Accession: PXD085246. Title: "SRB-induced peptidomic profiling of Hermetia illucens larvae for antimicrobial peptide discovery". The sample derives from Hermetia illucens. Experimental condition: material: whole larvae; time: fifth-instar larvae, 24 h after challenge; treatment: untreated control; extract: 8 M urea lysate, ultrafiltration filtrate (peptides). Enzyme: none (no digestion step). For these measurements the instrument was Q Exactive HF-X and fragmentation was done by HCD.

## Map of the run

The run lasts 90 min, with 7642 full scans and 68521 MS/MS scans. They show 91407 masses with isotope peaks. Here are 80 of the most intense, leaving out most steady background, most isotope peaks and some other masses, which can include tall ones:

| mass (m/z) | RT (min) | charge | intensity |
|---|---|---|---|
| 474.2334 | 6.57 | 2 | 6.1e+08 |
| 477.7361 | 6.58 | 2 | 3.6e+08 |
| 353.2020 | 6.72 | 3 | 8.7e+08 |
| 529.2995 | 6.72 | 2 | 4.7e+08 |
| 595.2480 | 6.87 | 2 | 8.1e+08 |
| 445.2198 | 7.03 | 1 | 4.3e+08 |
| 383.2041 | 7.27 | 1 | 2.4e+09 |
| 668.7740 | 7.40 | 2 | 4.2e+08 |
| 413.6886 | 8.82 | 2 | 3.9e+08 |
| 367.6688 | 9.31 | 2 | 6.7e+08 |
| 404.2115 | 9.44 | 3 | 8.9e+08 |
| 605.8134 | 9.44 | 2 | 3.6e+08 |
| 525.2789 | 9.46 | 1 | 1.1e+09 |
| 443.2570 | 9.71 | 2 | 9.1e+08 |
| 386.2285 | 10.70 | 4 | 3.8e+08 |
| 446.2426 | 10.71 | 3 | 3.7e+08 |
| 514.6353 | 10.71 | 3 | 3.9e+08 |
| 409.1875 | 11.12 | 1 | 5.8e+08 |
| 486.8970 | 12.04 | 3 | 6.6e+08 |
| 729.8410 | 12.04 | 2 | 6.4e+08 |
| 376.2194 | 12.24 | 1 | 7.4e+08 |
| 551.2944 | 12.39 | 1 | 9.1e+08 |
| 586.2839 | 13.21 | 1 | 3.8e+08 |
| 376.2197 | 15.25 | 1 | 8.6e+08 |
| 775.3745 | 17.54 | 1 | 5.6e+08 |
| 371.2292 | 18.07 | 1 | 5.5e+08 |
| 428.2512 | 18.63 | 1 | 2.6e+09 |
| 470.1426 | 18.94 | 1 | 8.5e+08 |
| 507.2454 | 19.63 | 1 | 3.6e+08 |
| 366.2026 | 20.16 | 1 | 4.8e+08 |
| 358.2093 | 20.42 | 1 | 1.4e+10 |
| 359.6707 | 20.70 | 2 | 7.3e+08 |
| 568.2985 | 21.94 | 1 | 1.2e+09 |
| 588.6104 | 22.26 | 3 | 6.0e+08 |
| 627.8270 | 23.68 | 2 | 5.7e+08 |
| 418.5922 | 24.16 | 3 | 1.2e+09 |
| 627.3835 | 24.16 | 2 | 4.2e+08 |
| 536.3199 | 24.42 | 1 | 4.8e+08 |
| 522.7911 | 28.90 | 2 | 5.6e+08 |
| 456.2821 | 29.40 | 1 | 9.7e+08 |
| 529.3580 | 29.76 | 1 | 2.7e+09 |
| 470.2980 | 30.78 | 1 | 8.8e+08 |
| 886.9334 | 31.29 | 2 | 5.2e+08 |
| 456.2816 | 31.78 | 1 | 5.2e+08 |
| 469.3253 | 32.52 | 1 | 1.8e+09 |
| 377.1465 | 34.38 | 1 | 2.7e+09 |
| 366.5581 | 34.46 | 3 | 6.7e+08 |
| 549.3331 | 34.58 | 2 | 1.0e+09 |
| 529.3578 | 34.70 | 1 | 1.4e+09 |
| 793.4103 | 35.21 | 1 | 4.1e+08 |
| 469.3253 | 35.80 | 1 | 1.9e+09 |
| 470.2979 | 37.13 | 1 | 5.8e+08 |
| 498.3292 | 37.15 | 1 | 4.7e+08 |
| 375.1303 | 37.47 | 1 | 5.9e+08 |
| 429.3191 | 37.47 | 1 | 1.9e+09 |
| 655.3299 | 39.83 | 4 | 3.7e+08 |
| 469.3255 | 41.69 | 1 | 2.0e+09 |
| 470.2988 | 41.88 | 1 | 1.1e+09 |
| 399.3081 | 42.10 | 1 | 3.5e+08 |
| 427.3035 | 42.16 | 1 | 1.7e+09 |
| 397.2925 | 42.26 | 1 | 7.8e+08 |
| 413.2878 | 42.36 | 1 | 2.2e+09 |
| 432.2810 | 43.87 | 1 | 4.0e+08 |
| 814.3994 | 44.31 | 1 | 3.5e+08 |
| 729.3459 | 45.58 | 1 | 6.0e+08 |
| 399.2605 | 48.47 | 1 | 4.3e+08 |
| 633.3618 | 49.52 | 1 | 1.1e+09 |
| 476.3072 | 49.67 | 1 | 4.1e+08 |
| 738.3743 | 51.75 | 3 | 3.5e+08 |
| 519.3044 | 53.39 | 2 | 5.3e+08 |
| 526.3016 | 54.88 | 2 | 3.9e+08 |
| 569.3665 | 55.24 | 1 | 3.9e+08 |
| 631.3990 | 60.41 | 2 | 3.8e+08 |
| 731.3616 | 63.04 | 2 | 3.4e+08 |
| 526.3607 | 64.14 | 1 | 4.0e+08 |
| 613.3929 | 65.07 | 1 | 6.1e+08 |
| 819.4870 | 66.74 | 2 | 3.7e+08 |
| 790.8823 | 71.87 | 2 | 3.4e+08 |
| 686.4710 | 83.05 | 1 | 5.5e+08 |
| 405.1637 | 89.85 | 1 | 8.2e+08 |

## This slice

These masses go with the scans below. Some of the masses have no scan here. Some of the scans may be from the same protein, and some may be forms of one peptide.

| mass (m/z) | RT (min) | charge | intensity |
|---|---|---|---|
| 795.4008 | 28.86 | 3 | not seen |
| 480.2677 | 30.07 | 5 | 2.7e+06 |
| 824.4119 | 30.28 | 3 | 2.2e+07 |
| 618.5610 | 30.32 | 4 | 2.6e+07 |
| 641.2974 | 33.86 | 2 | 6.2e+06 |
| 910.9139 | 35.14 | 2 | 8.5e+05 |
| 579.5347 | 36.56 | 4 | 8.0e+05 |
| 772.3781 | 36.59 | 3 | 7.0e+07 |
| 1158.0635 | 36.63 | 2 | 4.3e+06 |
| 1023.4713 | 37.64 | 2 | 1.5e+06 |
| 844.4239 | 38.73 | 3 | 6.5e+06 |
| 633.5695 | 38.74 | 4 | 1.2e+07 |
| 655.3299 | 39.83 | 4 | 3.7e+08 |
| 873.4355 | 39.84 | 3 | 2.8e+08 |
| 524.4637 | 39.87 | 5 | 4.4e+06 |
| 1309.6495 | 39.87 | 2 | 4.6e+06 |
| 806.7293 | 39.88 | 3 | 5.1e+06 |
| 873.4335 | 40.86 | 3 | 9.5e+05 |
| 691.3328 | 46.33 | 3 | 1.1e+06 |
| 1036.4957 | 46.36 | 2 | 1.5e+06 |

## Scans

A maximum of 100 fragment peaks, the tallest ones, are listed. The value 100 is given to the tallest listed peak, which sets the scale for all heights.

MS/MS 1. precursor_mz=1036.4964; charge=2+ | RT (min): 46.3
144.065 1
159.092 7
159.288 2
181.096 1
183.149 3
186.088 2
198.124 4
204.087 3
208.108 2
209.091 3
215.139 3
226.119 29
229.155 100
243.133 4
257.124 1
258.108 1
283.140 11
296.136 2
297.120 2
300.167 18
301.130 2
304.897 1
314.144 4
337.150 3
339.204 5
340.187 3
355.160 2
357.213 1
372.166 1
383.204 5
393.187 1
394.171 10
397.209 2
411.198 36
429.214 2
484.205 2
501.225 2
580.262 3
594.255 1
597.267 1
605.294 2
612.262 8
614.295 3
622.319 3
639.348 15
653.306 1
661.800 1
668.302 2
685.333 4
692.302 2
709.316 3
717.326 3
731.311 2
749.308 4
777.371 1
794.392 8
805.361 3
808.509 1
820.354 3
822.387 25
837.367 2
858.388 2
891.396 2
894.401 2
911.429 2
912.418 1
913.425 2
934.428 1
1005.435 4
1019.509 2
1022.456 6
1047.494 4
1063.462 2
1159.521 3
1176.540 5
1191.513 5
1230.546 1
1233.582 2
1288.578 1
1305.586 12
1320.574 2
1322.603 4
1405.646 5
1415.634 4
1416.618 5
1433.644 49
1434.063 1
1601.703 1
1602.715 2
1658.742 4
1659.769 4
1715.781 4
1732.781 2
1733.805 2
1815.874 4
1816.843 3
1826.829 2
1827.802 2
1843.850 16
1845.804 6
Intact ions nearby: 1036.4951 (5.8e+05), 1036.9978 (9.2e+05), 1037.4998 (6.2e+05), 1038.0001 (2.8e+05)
Peak labels: y2 at 229.155; y3 at 357.213; y6 at 639.348; b2 at 243.133; b3 at 429.214; b5 at 614.295; b6 at 685.333; b7 at 822.387; b9 at 1047.494; b10 at 1176.540; b11 at 1305.586; b11++ at 653.306; b12 at 1433.644; b12++ at 717.326; b14 at 1658.742; b15 at 1715.781; b15++ at 858.388; b16 at 1843.850; y3-H2O at 339.204; y3-NH3 at 340.187; y4-NH3 at 397.209; y6-NH3 at 622.319; y11-NH3 at 1233.582; b3-H2O at 411.198; b5-NH3 at 597.267; b6-NH3 at 668.302; b7-NH3 at 805.361; b10-NH3 at 1159.521; b10-NH3++ at 580.262; b11-NH3 at 1288.578; b12-H2O at 1415.634; b12-NH3 at 1416.618; b16-NH3 at 1826.829; b16-H2O++ at 913.425; a2 at 215.139; a7 at 794.392; a9 at 1019.509; a12 at 1405.646; int NA at 186.088; int PQ-CO at 198.124; int PQ at 226.119; int NAA at 257.124; int QE at 258.108; int PQG at 283.140; int WN at 301.130; int QGQ at 314.144; int PQE-H2O at 337.150; int PQE at 355.160; int WNA at 372.166; int PQEE at 484.205; int PQEEQ at 612.262; int PQEEQP at 709.316; W immonium at 159.092
Best match: LEWNAAHPQEEQPQGQPI
Estimated probability: 99%
From: Uncharacterized protein (HERILL_LOCUS5467, A0A7R8ULW8)

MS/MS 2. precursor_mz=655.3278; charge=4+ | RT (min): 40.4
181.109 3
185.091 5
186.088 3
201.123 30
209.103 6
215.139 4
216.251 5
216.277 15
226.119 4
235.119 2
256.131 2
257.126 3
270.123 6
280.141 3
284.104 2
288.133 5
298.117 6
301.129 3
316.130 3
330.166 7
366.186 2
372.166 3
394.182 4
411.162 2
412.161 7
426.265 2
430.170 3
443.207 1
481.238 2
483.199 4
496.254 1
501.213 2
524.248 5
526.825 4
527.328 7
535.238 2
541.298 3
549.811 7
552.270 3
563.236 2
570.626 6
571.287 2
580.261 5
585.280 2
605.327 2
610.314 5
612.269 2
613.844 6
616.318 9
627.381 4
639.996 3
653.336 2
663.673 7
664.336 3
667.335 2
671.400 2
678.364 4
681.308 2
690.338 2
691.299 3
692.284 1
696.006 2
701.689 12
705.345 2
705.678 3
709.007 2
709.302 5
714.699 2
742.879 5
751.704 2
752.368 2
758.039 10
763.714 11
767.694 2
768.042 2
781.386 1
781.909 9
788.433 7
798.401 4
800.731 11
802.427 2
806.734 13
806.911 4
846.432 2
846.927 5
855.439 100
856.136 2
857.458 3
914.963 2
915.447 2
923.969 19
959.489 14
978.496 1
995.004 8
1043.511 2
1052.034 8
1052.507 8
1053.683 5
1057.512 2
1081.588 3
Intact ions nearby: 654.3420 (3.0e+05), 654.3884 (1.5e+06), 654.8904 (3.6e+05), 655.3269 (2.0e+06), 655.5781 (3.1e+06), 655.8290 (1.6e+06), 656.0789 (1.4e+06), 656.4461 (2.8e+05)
Peak labels: y9++ at 549.811; y10++ at 613.844; y11++ at 678.364; y12++ at 742.879; y13++ at 806.911; y14++ at 855.439; y14+++ at 570.626; y15++ at 923.969; y15+++ at 616.318; y16++ at 959.489; y16+++ at 639.996; y17++ at 995.004; y17+++ at 663.673; y18++ at 1052.034; y18+++ at 701.689; y19+++ at 763.714; y20+++ at 806.734; b2 at 201.123; b3 at 330.166; y5-NH3 at 671.400; y9-NH3 at 1081.588; y9-NH3++ at 541.298; y10-NH3++ at 605.327; y13-NH3++ at 798.401; y14-H2O++ at 846.432; y14-NH3++ at 846.927; y15-H2O++ at 914.963; y15-NH3++ at 915.447; y18-NH3++ at 1043.511; b5-H2O at 612.269; int AH-CO at 181.109; int NA at 186.088; int AH at 209.103; int PQ at 226.119; int HP at 235.119; int NAA at 257.126; int AAH at 280.141; int EW-CO at 288.133; int EW-H2O at 298.117; int WN at 301.129; int EW at 316.130; int WNA at 372.166; int NAAH at 394.182; int EWN-H2O at 412.161; int EWN at 430.170; int WNAA at 443.207; int EWNA at 501.213
Best match: SLEWNAAHPQEEQPQGQPIRRF
Estimated probability: 99%
From: Uncharacterized protein (HERILL_LOCUS5467, A0A7R8ULW8)

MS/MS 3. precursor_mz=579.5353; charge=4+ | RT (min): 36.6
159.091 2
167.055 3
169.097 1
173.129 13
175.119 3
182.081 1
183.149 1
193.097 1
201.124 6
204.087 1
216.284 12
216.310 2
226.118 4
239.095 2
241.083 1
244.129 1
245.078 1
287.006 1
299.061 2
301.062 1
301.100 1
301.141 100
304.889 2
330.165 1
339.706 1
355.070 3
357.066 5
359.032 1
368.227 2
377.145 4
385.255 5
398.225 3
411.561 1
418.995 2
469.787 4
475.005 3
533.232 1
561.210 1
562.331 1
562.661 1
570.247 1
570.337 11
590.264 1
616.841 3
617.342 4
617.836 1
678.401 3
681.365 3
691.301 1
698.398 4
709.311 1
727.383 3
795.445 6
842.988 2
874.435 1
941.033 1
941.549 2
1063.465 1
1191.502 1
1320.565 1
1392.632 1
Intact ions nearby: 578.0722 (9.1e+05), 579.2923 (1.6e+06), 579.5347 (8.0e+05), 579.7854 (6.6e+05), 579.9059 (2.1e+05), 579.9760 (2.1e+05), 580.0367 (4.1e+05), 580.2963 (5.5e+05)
Compared with scan 2, this peptide measures about 303.17 Da lighter. The peaks in common include that scan's b2 and b3. Shifted by that mass, divided by the ion's charge: that scan's y9++ to 398.225 (y7++ here).
Peak labels: y1 at 175.119; y3 at 385.255; y5 at 570.337; y6 at 698.398; y7 at 795.445; y7++ at 398.225; b2 at 201.124; b3 at 330.165; y3-NH3 at 368.227; y6-NH3 at 681.365; a2 at 173.129; int PQEEQP at 709.311; W immonium at 159.091
Best match: SLEWNAAHPQEEQPQGQPIR
Estimated probability: 90%
From: Uncharacterized protein (HERILL_LOCUS5467, A0A7R8ULW8)

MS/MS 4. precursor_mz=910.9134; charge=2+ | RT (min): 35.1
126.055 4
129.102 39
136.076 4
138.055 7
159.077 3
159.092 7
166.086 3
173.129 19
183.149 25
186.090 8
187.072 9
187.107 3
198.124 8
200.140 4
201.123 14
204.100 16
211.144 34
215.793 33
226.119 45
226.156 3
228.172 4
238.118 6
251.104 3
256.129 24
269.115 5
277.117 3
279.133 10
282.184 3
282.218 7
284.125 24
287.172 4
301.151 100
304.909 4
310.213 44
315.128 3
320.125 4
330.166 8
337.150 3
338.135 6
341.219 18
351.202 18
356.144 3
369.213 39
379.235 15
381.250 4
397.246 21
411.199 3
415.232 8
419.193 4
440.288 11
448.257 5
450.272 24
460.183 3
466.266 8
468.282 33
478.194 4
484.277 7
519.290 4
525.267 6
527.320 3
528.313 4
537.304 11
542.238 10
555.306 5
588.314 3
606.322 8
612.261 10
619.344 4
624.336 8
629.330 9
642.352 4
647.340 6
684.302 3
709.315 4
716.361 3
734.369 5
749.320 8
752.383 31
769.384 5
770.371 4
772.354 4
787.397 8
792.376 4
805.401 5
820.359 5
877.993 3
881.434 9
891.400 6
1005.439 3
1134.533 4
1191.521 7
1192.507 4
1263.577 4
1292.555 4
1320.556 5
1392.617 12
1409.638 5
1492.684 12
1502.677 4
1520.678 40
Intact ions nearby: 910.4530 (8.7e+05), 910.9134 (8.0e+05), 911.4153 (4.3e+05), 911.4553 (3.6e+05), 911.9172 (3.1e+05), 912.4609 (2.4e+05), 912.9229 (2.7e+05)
Compared with scan 3, this peptide measures about 494.30 Da lighter. Shared peaks include scan 3's b2 and b3. Moved by the same mass: that scan's y6 to 204.100 (y2 here), y7 to 301.151 (y3 here).
Peak labels: y2 at 204.100; y3 at 301.151; b2 at 201.123; b3 at 330.166; b10 at 1134.533; b11 at 1263.577; b12 at 1392.617; b13 at 1520.678; y2-NH3 at 187.072; y3-NH3 at 284.125; y4-H2O at 411.199; b6-NH3 at 684.302; b13-H2O at 1502.677; a2 at 173.129; a13 at 1492.684; int PQEEQ at 612.261; int PQEEQP at 709.315; W immonium at 159.092
Best match: SLEWNAAHPQEEQPQG
Estimated probability: 99%
From: Uncharacterized protein (HERILL_LOCUS5467, A0A7R8ULW8)
Apparently also in the isolation window: ASKQLSDM[+15.9949]SGSAKFEAF [z=2] - b2 at 159.077; y1 at 166.086; b3 at 287.172; b4 at 415.232; b5 at 528.313; y12 at 1292.555

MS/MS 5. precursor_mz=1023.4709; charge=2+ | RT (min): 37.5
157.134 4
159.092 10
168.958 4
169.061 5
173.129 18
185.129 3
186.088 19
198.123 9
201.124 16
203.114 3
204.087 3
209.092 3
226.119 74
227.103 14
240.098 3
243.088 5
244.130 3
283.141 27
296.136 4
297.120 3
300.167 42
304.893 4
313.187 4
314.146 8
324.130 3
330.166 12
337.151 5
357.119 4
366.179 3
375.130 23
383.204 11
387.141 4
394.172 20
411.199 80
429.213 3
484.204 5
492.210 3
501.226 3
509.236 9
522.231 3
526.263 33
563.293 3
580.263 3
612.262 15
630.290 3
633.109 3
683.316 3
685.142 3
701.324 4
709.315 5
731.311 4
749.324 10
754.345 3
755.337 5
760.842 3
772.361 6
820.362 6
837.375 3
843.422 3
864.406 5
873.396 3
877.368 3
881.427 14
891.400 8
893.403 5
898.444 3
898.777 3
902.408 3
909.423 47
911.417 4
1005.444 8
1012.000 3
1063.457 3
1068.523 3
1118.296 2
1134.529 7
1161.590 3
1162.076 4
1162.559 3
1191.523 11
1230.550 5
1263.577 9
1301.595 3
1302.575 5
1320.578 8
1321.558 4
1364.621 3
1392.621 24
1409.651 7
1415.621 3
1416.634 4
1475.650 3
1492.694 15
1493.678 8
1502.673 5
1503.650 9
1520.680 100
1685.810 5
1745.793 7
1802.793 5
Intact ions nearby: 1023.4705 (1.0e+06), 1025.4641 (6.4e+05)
Against scan 4, the neutral mass is about 225.12 Da heavier. The peaks in common include scan 4's b2, b3, b10, b11, b12 and b13. Shifted by that mass: that scan's y2 to 429.213 (y4 here), y3 to 526.263 (y5 here).
Peak labels: y2 at 244.130; y4 at 429.213; y5 at 526.263; b2 at 201.124; b3 at 330.166; b5 at 630.290; b6 at 701.324; b7 at 772.361; b8 at 909.423; b10 at 1134.529; b11 at 1263.577; b12 at 1392.621; b13 at 1520.680; b13++ at 760.842; b15 at 1745.793; b15++ at 873.396; y2-H2O at 226.119; y2-NH3 at 227.103; y3-H2O at 283.141; y4-H2O at 411.199; y5-NH3 at 509.236; b6-H2O at 683.316; b7-H2O at 754.345; b7-NH3 at 755.337; b13-H2O at 1502.673; b13-NH3 at 1503.650; b16-NH3++ at 893.403; a2 at 173.129; a8 at 881.427; a12 at 1364.621; int QGQ at 314.146; int PQEE at 484.204; int PQEEQ at 612.262; int PQEEQP at 709.315; W immonium at 159.092
Best match: SLEWNAAHPQEEQPQGQP
Estimated probability: 99%
From: Uncharacterized protein (HERILL_LOCUS5467, A0A7R8ULW8)

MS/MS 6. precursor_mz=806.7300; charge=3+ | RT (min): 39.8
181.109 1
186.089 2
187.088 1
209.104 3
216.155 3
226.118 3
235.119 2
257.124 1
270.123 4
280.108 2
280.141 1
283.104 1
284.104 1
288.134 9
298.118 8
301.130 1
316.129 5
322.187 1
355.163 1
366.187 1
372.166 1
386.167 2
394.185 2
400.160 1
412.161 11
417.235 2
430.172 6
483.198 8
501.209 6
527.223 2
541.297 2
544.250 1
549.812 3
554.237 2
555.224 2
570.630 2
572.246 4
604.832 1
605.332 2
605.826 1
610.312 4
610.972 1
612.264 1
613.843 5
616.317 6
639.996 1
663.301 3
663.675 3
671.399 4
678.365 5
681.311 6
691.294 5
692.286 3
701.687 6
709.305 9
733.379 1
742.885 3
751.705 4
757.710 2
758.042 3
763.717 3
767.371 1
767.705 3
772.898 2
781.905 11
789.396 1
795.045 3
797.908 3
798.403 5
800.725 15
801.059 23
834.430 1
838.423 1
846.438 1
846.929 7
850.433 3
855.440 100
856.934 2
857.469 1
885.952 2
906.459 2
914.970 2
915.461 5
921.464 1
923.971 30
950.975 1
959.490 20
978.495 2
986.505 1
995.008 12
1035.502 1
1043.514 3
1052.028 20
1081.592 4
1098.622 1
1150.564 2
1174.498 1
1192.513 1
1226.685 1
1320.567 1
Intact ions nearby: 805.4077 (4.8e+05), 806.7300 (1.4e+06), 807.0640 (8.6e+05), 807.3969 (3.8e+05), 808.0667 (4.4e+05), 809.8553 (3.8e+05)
Compared with scan 2, this peptide measures about 200.11 Da lighter. Shared peaks include scan 2's y14++, y15++, y16++, y17++, y17+++, y18++, y18+++ and y19+++.
Peak labels: y2 at 322.187; y9 at 1098.622; y9++ at 549.812; y10 at 1226.685; y10++ at 613.843; y11++ at 678.365; y12++ at 742.885; y14++ at 855.440; y15++ at 923.971; y16++ at 959.490; y17++ at 995.008; y17+++ at 663.675; y18++ at 1052.028; y18+++ at 701.687; y19+++ at 763.717; b2 at 316.129; b3 at 430.172; b4 at 501.209; b5 at 572.246; b6 at 709.305; b10 at 1192.513; b11 at 1320.567; y5-NH3 at 671.399; y9-NH3 at 1081.592; y9-NH3++ at 541.297; y10-NH3++ at 605.332; y13-H2O++ at 797.908; y13-NH3++ at 798.403; y14-H2O++ at 846.438; y14-NH3++ at 846.929; y15-H2O++ at 914.970; y15-NH3++ at 915.461; y16-NH3++ at 950.975; y18-NH3++ at 1043.514; b2-H2O at 298.118; b3-H2O at 412.161; b4-H2O at 483.198; b5-H2O at 554.237; b5-NH3 at 555.224; b6-H2O at 691.294; b6-NH3 at 692.286; b10-H2O at 1174.498; a2 at 288.134; a5 at 544.250; a6 at 681.311; precursor-H2O+++ at 800.725; precursor-NH3+++ at 801.059; int AH-CO at 181.109; int NA at 186.089; int AH at 209.104; int PQ at 226.118; int HP at 235.119; int NAA at 257.124; int AAH at 280.141; int WN at 301.130; int PQE at 355.163; int WNA at 372.166; int NAAH at 394.185; int PQEEQ at 612.264
Best match: EWNAAHPQEEQPQGQPIRRF
Estimated probability: 99%
From: Uncharacterized protein (HERILL_LOCUS5467, A0A7R8ULW8)

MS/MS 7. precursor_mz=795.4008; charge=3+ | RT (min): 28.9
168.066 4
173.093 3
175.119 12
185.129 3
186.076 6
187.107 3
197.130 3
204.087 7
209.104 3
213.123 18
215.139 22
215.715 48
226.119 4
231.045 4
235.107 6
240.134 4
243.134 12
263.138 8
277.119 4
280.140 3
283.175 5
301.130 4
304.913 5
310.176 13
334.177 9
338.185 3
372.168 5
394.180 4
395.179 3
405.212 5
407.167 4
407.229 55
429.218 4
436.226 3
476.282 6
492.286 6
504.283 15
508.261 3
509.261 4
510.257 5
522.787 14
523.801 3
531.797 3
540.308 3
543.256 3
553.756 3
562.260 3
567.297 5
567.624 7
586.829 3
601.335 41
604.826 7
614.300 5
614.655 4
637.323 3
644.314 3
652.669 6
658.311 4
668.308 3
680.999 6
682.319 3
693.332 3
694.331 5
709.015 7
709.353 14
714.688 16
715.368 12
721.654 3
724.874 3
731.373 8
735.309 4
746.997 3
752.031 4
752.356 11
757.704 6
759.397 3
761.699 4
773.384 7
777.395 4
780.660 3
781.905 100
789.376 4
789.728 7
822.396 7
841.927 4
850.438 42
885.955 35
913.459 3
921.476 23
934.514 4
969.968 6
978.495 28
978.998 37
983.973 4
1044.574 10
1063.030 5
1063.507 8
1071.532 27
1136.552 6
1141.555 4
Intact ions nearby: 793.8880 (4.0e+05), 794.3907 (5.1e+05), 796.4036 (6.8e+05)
Relative to scan 1, the neutral mass is about 312.20 Da heavier. The peaks in common include that scan's b2, b3, b5 and b7.
Peak labels: y1 at 175.119; y8++ at 476.282; y9++ at 540.308; y10++ at 604.826; y13++ at 781.905; y14++ at 850.438; y15++ at 885.955; y16++ at 921.476; y17++ at 978.495; y17+++ at 652.669; y18++ at 1071.532; y18+++ at 714.688; y19+++ at 757.704; b2 at 243.134; b3 at 429.218; b4 at 543.256; b5 at 614.300; b7 at 822.396; y8-NH3 at 934.514; y9-NH3++ at 531.797; y12-NH3++ at 724.874; y13-NH3++ at 773.384; y14-NH3++ at 841.927; y17-NH3++ at 969.968; y18-NH3++ at 1063.030; b6-NH3 at 668.308; a2 at 215.139; precursor-NH3+++ at 789.728; int AAH at 280.140; int WNA at 372.168; y17++ 13C at 978.998
Best match: LEWNAAHPQEEQPQGQPIRR
Estimated probability: 99%
From: Uncharacterized protein (HERILL_LOCUS5467, A0A7R8ULW8)

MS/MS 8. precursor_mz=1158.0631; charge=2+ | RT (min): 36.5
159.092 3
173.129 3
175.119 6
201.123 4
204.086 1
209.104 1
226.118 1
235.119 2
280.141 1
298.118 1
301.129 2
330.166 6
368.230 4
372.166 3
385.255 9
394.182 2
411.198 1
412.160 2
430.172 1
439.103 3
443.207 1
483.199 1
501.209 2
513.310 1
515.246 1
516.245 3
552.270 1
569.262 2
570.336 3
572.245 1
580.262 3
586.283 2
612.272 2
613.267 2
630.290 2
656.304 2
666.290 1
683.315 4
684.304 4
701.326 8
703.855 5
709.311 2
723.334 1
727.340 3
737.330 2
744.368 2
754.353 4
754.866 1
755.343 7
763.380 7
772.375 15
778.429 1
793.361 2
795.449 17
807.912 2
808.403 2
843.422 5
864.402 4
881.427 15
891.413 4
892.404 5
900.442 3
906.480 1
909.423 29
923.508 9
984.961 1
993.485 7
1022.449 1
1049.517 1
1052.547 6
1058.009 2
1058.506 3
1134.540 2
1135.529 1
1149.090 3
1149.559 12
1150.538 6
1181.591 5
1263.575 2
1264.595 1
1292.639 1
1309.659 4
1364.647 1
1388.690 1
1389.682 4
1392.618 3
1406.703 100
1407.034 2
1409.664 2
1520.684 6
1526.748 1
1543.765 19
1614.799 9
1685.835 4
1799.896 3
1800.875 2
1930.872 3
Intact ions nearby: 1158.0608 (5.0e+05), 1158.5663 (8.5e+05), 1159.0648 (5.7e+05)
Same neutral mass as scan 3, in a different charge state and at about the same time. The peaks in common include that scan's b2, b3, y1, y3, y5 and y7.
Peak labels: y1 at 175.119; y3 at 385.255; y4 at 513.310; y5 at 570.336; y7 at 795.449; y8 at 923.508; y9 at 1052.547; y10 at 1181.591; y11 at 1309.659; y12 at 1406.703; y12++ at 703.855; y13 at 1543.765; y14 at 1614.799; y15 at 1685.835; y15++ at 843.422; y16 at 1799.896; y16++ at 900.442; y17++ at 993.485; y18++ at 1058.009; b2 at 201.123; b3 at 330.166; b4 at 516.245; b5 at 630.290; b6 at 701.326; b8 at 909.423; b10 at 1134.540; b11 at 1263.575; b12 at 1392.618; b13 at 1520.684; b17 at 1930.872; y3-NH3 at 368.230; y7-NH3 at 778.429; y8-NH3 at 906.480; y12-H2O at 1388.690; y12-NH3 at 1389.682; y13-NH3 at 1526.748; y13-H2O++ at 763.380; y17-NH3++ at 984.961; b5-NH3 at 613.267; b6-H2O at 683.315; b6-NH3 at 684.304; b7-H2O at 754.353; b7-NH3 at 755.343; b8-H2O at 891.413; b8-NH3 at 892.404; a2 at 173.129; a8 at 881.427; precursor-NH3++ at 1149.559; int AH at 209.104; int PQ at 226.118; int HP at 235.119; int AAH at 280.141; int WN at 301.129; int WNA at 372.166; int NAAH at 394.182; int QPQG at 411.198; int EWN-H2O at 412.160; int EWN at 430.172; int WNAA at 443.207; int EWNA at 501.209; int PQEEQP at 709.311; W immonium at 159.092; y18++ 13C at 1058.506
Best match: SLEWNAAHPQEEQPQGQPIR
Estimated probability: 99%
From: Uncharacterized protein (HERILL_LOCUS5467, A0A7R8ULW8)

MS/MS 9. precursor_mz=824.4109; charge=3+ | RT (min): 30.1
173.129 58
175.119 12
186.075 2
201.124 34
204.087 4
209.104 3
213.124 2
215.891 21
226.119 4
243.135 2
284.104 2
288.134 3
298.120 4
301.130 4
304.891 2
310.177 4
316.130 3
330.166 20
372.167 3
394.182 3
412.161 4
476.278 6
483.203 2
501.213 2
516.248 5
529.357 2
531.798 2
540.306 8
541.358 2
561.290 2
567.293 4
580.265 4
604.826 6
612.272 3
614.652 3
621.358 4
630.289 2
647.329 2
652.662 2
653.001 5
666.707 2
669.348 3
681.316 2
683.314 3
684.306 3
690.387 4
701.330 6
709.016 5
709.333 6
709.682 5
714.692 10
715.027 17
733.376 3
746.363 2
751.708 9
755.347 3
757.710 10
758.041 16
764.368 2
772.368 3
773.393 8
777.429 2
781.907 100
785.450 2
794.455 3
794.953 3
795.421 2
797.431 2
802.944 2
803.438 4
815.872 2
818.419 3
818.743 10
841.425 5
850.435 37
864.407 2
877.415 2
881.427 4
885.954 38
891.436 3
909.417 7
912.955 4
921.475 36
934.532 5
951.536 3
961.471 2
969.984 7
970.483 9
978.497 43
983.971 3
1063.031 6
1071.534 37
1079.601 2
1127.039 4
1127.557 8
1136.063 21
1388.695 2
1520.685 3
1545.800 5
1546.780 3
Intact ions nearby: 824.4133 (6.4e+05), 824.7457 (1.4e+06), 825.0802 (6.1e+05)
Compared with scan 7, this peptide measures about 87.03 Da heavier. Recurring here: that scan's y13++, y14++, y15++, y16++, y17++, y18++, y18+++ and y19+++. Moved by the same mass: that scan's b2 to 330.166 (b3 here), b3 to 516.248 (b4 here), b4 to 630.289 (b5 here), b5 to 701.330 (b6 here), b7 to 909.417 (b8 here).
Peak labels: y1 at 175.119; y4 at 541.358; y8 at 951.536; y8++ at 476.278; y9 at 1079.601; y9++ at 540.306; y10++ at 604.826; y11++ at 669.348; y12++ at 733.376; y13++ at 781.907; y14++ at 850.435; y15++ at 885.954; y16++ at 921.475; y17++ at 978.497; y18++ at 1071.534; y18+++ at 714.692; y19++ at 1136.063; y19+++ at 757.710; b2 at 201.124; b3 at 330.166; b4 at 516.248; b5 at 630.289; b6 at 701.330; b7 at 772.368; b8 at 909.417; b13 at 1520.685; y8-NH3 at 934.532; y9-NH3++ at 531.798; y13-NH3 at 1545.800; y13-NH3++ at 773.393; y14-H2O++ at 841.425; y16-NH3++ at 912.955; y17-NH3++ at 969.984; y18-NH3++ at 1063.031; y19-H2O++ at 1127.039; y19-NH3++ at 1127.557; b5-H2O at 612.272; b6-H2O at 683.314; b6-NH3 at 684.306; b7-NH3 at 755.347; b15-H2O++ at 864.407; a2 at 173.129; a8 at 881.427; precursor-H2O+++ at 818.419; precursor-NH3+++ at 818.743; int AH at 209.104; int PQ at 226.119; int LE at 243.135; int EW-CO at 288.134; int EW-H2O at 298.120; int WN at 301.130; int EW at 316.130; int WNA at 372.167; int NAAH at 394.182; int EWNA at 501.213; y18+++ 13C at 715.027; y19+++ 13C at 758.041; y17-NH3++ 13C at 970.483
Best match: SLEWNAAHPQEEQPQGQPIRR
Estimated probability: 99%
From: Uncharacterized protein (HERILL_LOCUS5467, A0A7R8ULW8)

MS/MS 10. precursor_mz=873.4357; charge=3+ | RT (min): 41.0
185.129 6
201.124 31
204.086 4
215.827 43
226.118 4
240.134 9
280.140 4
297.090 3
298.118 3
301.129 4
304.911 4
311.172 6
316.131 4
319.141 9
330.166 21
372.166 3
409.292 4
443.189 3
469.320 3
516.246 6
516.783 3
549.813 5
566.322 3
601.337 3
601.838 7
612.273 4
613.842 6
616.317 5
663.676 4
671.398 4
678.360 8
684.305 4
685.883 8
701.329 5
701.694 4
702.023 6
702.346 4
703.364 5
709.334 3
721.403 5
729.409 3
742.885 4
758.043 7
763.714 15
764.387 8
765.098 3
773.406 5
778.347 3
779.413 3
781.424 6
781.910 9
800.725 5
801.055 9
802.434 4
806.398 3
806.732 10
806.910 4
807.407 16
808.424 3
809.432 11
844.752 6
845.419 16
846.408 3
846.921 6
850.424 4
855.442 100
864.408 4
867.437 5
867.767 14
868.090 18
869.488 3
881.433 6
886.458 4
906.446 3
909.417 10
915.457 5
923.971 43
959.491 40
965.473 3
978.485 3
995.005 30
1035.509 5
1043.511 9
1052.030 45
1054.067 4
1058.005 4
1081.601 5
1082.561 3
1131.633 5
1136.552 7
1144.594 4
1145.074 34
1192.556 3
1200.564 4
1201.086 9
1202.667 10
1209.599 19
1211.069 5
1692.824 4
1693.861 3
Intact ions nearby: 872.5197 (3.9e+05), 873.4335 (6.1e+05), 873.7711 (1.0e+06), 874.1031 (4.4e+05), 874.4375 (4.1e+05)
The same neutral mass as scan 2, in a different charge state. The peaks in common include scan 2's y13++, y14++, y15++, y16++, y17++, y18++, y19+++ and y20+++.
Peak labels: y9++ at 549.813; y10++ at 613.842; y11++ at 678.360; y12++ at 742.885; y13++ at 806.910; y14++ at 855.442; y15++ at 923.971; y16++ at 959.491; y17++ at 995.005; y18++ at 1052.030; y19++ at 1145.074; y19+++ at 763.714; y20++ at 1209.599; y20+++ at 806.732; b2 at 201.124; b3 at 330.166; b4 at 516.246; b6 at 701.329; b8 at 909.417; y5-NH3 at 671.398; y9-NH3 at 1081.601; y14-NH3++ at 846.921; y15-NH3++ at 915.457; y18-NH3++ at 1043.511; y19-NH3++ at 1136.552; y20-NH3++ at 1201.086; b5-H2O at 612.273; b6-NH3 at 684.305; a8 at 881.433; precursor-H2O+++ at 867.437; precursor-NH3+++ at 867.767; int PQ at 226.118; int AAH at 280.140; int EW-H2O at 298.118; int WN at 301.129; int EW at 316.131; int WNA at 372.166
Best match: SLEWNAAHPQEEQPQGQPIRRF
Estimated probability: 99%
From: Uncharacterized protein (HERILL_LOCUS5467, A0A7R8ULW8)

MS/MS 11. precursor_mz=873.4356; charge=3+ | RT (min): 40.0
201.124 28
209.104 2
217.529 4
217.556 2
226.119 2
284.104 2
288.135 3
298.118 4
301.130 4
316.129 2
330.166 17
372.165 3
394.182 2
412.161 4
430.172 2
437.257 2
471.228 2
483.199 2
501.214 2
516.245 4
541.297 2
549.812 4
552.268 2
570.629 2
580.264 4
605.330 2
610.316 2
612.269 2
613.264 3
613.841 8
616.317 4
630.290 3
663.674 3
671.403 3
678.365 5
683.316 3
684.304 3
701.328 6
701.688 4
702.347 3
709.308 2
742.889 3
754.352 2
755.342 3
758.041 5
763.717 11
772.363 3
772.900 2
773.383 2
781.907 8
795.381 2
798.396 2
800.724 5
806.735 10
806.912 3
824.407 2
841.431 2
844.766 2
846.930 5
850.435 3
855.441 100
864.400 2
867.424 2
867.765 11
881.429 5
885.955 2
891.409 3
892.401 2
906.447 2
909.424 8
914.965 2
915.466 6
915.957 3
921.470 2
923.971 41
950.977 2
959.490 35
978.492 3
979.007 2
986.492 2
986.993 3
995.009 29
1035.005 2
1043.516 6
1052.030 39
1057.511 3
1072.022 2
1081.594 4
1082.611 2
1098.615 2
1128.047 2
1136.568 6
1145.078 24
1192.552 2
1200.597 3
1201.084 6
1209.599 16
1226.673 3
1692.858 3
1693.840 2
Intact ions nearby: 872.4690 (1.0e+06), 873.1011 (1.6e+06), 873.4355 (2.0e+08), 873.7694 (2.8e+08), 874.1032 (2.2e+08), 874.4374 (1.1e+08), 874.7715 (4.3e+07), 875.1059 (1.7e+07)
Same precursor as scan 10. Recurring here: scan 10's y15++, y16++, y17++, y18++, y19++, y19+++, y20++ and y20+++.
Peak labels: y7++ at 437.257; y9 at 1098.615; y9++ at 549.812; y10 at 1226.673; y10++ at 613.841; y11++ at 678.365; y12++ at 742.889; y13++ at 806.912; y14++ at 855.441; y15++ at 923.971; y16++ at 959.490; y17++ at 995.009; y18++ at 1052.030; y19++ at 1145.078; y19+++ at 763.717; y20++ at 1209.599; y20+++ at 806.735; b2 at 201.124; b3 at 330.166; b4 at 516.245; b5 at 630.290; b6 at 701.328; b7 at 772.363; b8 at 909.424; y5-NH3 at 671.403; y9-NH3 at 1081.594; y9-NH3++ at 541.297; y10-NH3++ at 605.330; y13-NH3++ at 798.396; y14-NH3 at 1692.858; y14-NH3++ at 846.930; y15-H2O++ at 914.965; y15-NH3++ at 915.466; y16-NH3++ at 950.977; y17-NH3++ at 986.492; y18-NH3++ at 1043.516; y19-NH3++ at 1136.568; y20-H2O++ at 1200.597; y20-NH3++ at 1201.084; b5-NH3 at 613.264; b6-H2O at 683.316; b6-NH3 at 684.304; b7-H2O at 754.352; b7-NH3 at 755.342; b8-H2O at 891.409; b8-NH3 at 892.401; b15-H2O++ at 864.400; a8 at 881.429; precursor-H2O+++ at 867.424; precursor-NH3+++ at 867.765; int AH at 209.104; int PQ at 226.119; int EW-CO at 288.135; int EW-H2O at 298.118; int WN at 301.130; int EW at 316.129; int WNA at 372.165; int NAAH at 394.182; int EWN-H2O at 412.161; int EWN at 430.172; int EWNA at 501.214; y17-NH3++ 13C at 986.993
Best match: SLEWNAAHPQEEQPQGQPIRRF
Estimated probability: 99%
From: Uncharacterized protein (HERILL_LOCUS5467, A0A7R8ULW8)

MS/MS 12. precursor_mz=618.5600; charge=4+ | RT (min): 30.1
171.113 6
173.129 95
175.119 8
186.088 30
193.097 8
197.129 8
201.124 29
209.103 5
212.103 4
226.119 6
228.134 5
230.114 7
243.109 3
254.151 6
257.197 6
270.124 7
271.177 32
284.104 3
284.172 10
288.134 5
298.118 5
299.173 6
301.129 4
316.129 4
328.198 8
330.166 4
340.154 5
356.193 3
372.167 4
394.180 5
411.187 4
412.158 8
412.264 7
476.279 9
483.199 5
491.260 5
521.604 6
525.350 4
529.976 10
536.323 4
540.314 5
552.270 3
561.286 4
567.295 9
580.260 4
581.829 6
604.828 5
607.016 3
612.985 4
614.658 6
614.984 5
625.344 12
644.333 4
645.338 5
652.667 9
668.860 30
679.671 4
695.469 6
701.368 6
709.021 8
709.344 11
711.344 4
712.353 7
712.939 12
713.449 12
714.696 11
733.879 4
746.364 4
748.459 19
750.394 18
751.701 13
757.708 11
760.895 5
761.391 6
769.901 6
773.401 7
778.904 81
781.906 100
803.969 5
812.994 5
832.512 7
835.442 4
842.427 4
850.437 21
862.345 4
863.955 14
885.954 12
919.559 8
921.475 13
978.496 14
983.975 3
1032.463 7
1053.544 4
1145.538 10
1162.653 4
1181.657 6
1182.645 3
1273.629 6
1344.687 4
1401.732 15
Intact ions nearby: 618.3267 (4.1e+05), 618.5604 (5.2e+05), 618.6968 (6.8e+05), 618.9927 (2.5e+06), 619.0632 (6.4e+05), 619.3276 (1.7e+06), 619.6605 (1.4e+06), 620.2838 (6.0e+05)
The same neutral mass as scan 9, at another charge and at about the same time. Shared peaks include that scan's y10++, y13++, y14++, y15++, y16++, y17++, y18+++ and y19+++.
Peak labels: y1 at 175.119; y8++ at 476.279; y9++ at 540.314; y10++ at 604.828; y13++ at 781.906; y13+++ at 521.604; y14++ at 850.437; y14+++ at 567.295; y15++ at 885.954; y16++ at 921.475; y16+++ at 614.658; y17++ at 978.496; y17+++ at 652.667; y18+++ at 714.696; y19+++ at 757.708; b2 at 201.124; b3 at 330.166; y13-NH3++ at 773.401; a2 at 173.129; int WNA at 372.167
Best match: SLEWNAAHPQEEQPQGQPIRR
Estimated probability: 98%
From: Uncharacterized protein (HERILL_LOCUS5467, A0A7R8ULW8)

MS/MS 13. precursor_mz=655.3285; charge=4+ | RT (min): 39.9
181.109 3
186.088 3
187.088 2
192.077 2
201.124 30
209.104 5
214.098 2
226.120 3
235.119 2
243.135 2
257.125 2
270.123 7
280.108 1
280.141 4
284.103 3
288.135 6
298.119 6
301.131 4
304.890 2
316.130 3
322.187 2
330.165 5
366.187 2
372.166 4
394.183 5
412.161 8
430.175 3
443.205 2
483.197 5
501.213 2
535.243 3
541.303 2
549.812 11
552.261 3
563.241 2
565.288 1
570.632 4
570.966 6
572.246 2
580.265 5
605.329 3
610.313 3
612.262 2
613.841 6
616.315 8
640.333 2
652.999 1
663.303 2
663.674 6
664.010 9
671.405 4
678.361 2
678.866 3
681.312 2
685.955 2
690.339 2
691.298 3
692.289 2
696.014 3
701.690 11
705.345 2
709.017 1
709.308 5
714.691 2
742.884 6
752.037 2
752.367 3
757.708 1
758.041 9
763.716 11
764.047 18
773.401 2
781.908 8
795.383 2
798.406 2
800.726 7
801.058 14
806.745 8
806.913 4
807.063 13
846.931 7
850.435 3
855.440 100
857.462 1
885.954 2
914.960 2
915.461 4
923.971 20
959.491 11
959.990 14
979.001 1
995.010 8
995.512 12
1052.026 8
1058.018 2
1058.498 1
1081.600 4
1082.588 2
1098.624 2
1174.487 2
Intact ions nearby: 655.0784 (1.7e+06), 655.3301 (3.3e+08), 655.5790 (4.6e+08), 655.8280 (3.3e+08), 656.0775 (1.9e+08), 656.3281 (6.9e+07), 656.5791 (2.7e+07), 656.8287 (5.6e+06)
Same neutral mass as scan 11, in a different charge state and at about the same time. Shared peaks include scan 11's y12++, y13++, y14++, y15++, y16++, y17++, y18++ and y19+++.
Peak labels: y2 at 322.187; y9 at 1098.624; y9++ at 549.812; y10++ at 613.841; y11++ at 678.361; y12++ at 742.884; y13++ at 806.913; y14++ at 855.440; y14+++ at 570.632; y15++ at 923.971; y15+++ at 616.315; y16++ at 959.491; y17++ at 995.010; y17+++ at 663.674; y18++ at 1052.026; y18+++ at 701.690; y19+++ at 763.716; b2 at 201.124; b3 at 330.165; y5-NH3 at 671.405; y9-NH3 at 1081.600; y9-NH3++ at 541.303; y10-NH3++ at 605.329; y13-NH3++ at 798.406; y14-NH3++ at 846.931; y15-H2O++ at 914.960; y15-NH3++ at 915.461; int AH-CO at 181.109; int NA at 186.088; int AH at 209.104; int PQ at 226.120; int HP at 235.119; int LE at 243.135; int NAA at 257.125; int AAH at 280.141; int EW-CO at 288.135; int EW-H2O at 298.119; int WN at 301.131; int EW at 316.130; int WNA at 372.166; int NAAH at 394.183; int EWN-H2O at 412.161; int EWN at 430.175; int WNAA at 443.205; int EWNA at 501.213; int PQEEQ at 612.262; y14+++ 13C at 570.966; y17+++ 13C at 664.010; y11++ 13C at 678.866; y19+++ 13C at 764.047; y16++ 13C at 959.990; y17++ 13C at 995.512
Best match: SLEWNAAHPQEEQPQGQPIRRF
Estimated probability: 99%
From: Uncharacterized protein (HERILL_LOCUS5467, A0A7R8ULW8)

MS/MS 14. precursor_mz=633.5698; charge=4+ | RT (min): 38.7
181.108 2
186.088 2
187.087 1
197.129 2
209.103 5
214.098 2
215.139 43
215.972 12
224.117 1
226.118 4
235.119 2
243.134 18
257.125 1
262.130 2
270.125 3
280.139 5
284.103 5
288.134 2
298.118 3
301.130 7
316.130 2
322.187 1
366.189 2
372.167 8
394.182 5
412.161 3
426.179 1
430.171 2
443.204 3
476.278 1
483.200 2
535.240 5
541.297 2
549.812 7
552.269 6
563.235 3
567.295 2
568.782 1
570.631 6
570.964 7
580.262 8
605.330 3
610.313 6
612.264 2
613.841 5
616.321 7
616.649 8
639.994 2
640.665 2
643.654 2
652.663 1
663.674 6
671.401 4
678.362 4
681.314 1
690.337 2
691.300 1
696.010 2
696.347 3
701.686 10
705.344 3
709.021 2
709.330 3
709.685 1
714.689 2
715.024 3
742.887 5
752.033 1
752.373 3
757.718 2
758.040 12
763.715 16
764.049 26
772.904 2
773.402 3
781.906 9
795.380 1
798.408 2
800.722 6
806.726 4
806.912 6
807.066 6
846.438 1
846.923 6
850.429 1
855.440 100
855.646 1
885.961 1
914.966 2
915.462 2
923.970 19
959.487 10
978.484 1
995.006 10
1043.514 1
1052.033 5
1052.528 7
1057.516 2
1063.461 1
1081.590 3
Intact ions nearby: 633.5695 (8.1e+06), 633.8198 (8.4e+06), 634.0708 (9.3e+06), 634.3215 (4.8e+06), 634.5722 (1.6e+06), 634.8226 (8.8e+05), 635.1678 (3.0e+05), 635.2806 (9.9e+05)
Against scan 2, this peptide measures about 87.03 Da lighter. Recurring here: scan 2's y16++, y16+++, y17++, y17+++, y18++, y18+++, y19+++ and y20+++. Shifted by that mass: that scan's b3 to 243.134 (b2 here).
Peak labels: y2 at 322.187; y9++ at 549.812; y10++ at 613.841; y11++ at 678.362; y12++ at 742.887; y13++ at 806.912; y14++ at 855.440; y14+++ at 570.631; y15++ at 923.970; y15+++ at 616.321; y16++ at 959.487; y16+++ at 639.994; y17++ at 995.006; y17+++ at 663.674; y18++ at 1052.033; y18+++ at 701.686; y19+++ at 763.715; y20+++ at 806.726; b2 at 243.134; y5-NH3 at 671.401; y9-NH3 at 1081.590; y9-NH3++ at 541.297; y10-NH3++ at 605.330; y13-NH3++ at 798.408; y14-H2O++ at 846.438; y14-NH3++ at 846.923; y15-H2O++ at 914.966; y15-NH3++ at 915.462; y18-NH3++ at 1043.514; b10-NH3++ at 580.262; a2 at 215.139; int AH-CO at 181.108; int NA at 186.088; int AH at 209.103; int PQ at 226.118; int HP at 235.119; int NAA at 257.125; int AAH at 280.139; int EW-CO at 288.134; int EW-H2O at 298.118; int WN at 301.130; int EW at 316.130; int WNA at 372.167; int NAAH at 394.182; int EWN-H2O at 412.161; int EWN at 430.171; int WNAA at 443.204; int PQEEQ at 612.264; y14+++ 13C at 570.964; y19+++ 13C at 764.049; y20+++ 13C at 807.066; y18++ 13C at 1052.528
Best match: LEWNAAHPQEEQPQGQPIRRF
Estimated probability: 99%
From: Uncharacterized protein (HERILL_LOCUS5467, A0A7R8ULW8)

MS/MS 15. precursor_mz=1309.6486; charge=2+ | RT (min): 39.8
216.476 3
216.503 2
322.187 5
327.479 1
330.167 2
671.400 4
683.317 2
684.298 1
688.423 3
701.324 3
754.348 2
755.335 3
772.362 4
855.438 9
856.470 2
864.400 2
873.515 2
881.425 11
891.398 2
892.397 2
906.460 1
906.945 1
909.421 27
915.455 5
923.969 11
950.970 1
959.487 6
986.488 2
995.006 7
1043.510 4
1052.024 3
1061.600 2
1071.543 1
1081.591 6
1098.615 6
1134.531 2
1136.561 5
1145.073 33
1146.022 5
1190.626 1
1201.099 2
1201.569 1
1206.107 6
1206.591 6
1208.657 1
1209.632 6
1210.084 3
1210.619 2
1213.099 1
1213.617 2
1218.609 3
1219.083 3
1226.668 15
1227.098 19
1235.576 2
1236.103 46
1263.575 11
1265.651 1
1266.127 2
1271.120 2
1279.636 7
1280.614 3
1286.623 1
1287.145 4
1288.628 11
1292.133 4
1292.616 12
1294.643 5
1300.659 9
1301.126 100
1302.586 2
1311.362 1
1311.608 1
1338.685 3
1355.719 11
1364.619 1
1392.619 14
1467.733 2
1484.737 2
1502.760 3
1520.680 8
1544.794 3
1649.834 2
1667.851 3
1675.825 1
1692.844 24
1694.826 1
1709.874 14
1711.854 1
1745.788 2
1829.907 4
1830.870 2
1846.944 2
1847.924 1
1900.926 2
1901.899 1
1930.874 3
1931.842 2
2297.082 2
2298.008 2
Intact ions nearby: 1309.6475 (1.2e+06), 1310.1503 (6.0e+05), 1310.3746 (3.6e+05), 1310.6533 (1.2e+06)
Same neutral mass as scan 2, at another charge. Recurring here: scan 2's b3, y14++, y15++, y16++, y17++ and y18++.
Peak labels: y2 at 322.187; y5 at 688.423; y7 at 873.515; y9 at 1098.615; y10 at 1226.668; y11 at 1355.719; y14 at 1709.874; y14++ at 855.438; y15 at 1846.944; y15++ at 923.969; y16++ at 959.487; y17++ at 995.006; y18++ at 1052.024; y19++ at 1145.073; y21++ at 1266.127; b3 at 330.167; b6 at 701.324; b7 at 772.362; b8 at 909.421; b10 at 1134.531; b11 at 1263.575; b12 at 1392.619; b13 at 1520.680; b15 at 1745.788; b17 at 1930.874; b20 at 2297.082; b21++ at 1227.098; y5-NH3 at 671.400; y7-NH3 at 856.470; y9-NH3 at 1081.591; y11-NH3 at 1338.685; y12-NH3 at 1467.733; y14-NH3 at 1692.844; y15-NH3 at 1829.907; y15-NH3++ at 915.455; y16-NH3 at 1900.926; y16-NH3++ at 950.970; y17-NH3++ at 986.488; y18-NH3++ at 1043.510; y19-NH3++ at 1136.561; b6-H2O at 683.317; b6-NH3 at 684.298; b7-H2O at 754.348; b7-NH3 at 755.335; b8-NH3 at 892.397; b15-H2O++ at 864.400; a8 at 881.425; a11 at 1235.576; a12 at 1364.619; precursor-NH3++ at 1301.126
Best match: SLEWNAAHPQEEQPQGQPIRRF
Estimated probability: 99%
From: Uncharacterized protein (HERILL_LOCUS5467, A0A7R8ULW8)

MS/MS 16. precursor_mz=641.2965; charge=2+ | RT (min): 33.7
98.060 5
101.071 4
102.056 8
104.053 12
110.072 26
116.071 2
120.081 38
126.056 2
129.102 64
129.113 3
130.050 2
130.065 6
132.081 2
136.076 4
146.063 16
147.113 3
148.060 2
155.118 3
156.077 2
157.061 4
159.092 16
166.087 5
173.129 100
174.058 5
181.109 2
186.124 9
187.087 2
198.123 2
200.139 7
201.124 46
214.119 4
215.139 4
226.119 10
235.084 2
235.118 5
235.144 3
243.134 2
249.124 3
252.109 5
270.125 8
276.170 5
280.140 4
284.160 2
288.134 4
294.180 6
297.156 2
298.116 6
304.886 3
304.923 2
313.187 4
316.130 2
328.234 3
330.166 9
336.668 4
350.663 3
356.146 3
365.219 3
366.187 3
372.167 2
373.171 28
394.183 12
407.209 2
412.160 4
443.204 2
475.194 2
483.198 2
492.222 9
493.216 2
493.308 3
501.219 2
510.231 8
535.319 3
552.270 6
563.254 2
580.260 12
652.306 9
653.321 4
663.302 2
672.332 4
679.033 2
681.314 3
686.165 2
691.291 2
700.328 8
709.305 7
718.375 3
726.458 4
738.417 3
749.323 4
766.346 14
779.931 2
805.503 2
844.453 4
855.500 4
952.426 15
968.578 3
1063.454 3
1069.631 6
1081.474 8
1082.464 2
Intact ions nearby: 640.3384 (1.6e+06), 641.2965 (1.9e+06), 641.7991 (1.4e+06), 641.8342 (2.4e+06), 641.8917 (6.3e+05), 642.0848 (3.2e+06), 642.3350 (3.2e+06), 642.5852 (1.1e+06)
Against scan 8, the neutral mass is about 1033.53 Da lighter. The peaks in common include that scan's b2 and b3. Shifted by that mass: scan 8's y10 to 148.060 (y1 here), y12 to 373.171 (y3 here), y13 to 510.231 (y4 here), y15 to 652.306 (y6 here), y16 to 766.346 (y7 here).
Peak labels: y1 at 148.060; y3 at 373.171; y4 at 510.231; y6 at 652.306; y7 at 766.346; y8 at 952.426; y9 at 1081.474; b2 at 201.124; b3 at 330.166; y1-H2O at 130.050; y3-NH3 at 356.146; y4-H2O at 492.222; y5-H2O at 563.254; y7-NH3 at 749.323; y9-H2O at 1063.454; a2 at 173.129; int PQ-CO at 198.123; int LE-CO at 215.139; int PQ at 226.119; int HP at 235.118; int LE at 243.134; int AAH at 280.140; int EW-CO at 288.134; int EW-H2O at 298.116; int EW at 316.130; int WNA at 372.167; int NAAH at 394.183; int WNAA at 443.204; Q immonium at 101.071; E immonium at 102.056; H immonium at 110.072; W immonium at 159.092
Best match: SLEWNAAHPQE
Estimated probability: 99%
From: Uncharacterized protein (HERILL_LOCUS5467, A0A7R8ULW8)

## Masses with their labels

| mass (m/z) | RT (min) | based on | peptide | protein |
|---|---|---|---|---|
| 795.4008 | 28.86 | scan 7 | LEWNAAHPQEEQPQGQPIRR | Uncharacterized protein (A0A7R8ULW8) |
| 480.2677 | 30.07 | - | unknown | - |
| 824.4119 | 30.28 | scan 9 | SLEWNAAHPQEEQPQGQPIRR | Uncharacterized protein (A0A7R8ULW8) |
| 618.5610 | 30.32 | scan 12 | SLEWNAAHPQEEQPQGQPIRR | Uncharacterized protein (A0A7R8ULW8) |
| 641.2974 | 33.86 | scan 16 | SLEWNAAHPQE | Uncharacterized protein (A0A7R8ULW8) |
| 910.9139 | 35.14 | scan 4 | SLEWNAAHPQEEQPQG | Uncharacterized protein (A0A7R8ULW8) |
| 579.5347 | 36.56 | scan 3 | SLEWNAAHPQEEQPQGQPIR | Uncharacterized protein (A0A7R8ULW8) |
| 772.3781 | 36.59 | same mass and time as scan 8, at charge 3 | SLEWNAAHPQEEQPQGQPIR | Uncharacterized protein (A0A7R8ULW8) |
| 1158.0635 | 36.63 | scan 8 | SLEWNAAHPQEEQPQGQPIR | Uncharacterized protein (A0A7R8ULW8) |
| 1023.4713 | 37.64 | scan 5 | SLEWNAAHPQEEQPQGQP | Uncharacterized protein (A0A7R8ULW8) |
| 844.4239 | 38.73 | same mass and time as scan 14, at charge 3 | LEWNAAHPQEEQPQGQPIRRF | Uncharacterized protein (A0A7R8ULW8) |
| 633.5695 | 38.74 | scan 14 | LEWNAAHPQEEQPQGQPIRRF | Uncharacterized protein (A0A7R8ULW8) |
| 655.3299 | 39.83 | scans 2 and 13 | SLEWNAAHPQEEQPQGQPIRRF | Uncharacterized protein (A0A7R8ULW8) |
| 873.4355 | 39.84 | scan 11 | SLEWNAAHPQEEQPQGQPIRRF | Uncharacterized protein (A0A7R8ULW8) |
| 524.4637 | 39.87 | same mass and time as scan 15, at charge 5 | SLEWNAAHPQEEQPQGQPIRRF | Uncharacterized protein (A0A7R8ULW8) |
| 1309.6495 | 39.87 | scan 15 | SLEWNAAHPQEEQPQGQPIRRF | Uncharacterized protein (A0A7R8ULW8) |
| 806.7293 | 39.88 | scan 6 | EWNAAHPQEEQPQGQPIRRF | Uncharacterized protein (A0A7R8ULW8) |
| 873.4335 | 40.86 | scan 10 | SLEWNAAHPQEEQPQGQPIRRF | Uncharacterized protein (A0A7R8ULW8) |
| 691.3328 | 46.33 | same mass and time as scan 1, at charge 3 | LEWNAAHPQEEQPQGQPI | Uncharacterized protein (A0A7R8ULW8) |
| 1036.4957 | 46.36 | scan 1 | LEWNAAHPQEEQPQGQPI | Uncharacterized protein (A0A7R8ULW8) |

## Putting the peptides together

- Scans 1, 2, 3, 4, 5, 6, 7, 8, 9, 10, 11, 12, 13, 14, 15 and 16: 10 peptides of Uncharacterized protein (HERILL_LOCUS5467, A0A7R8ULW8). These scans cover residues 105-126 of its 126 residues.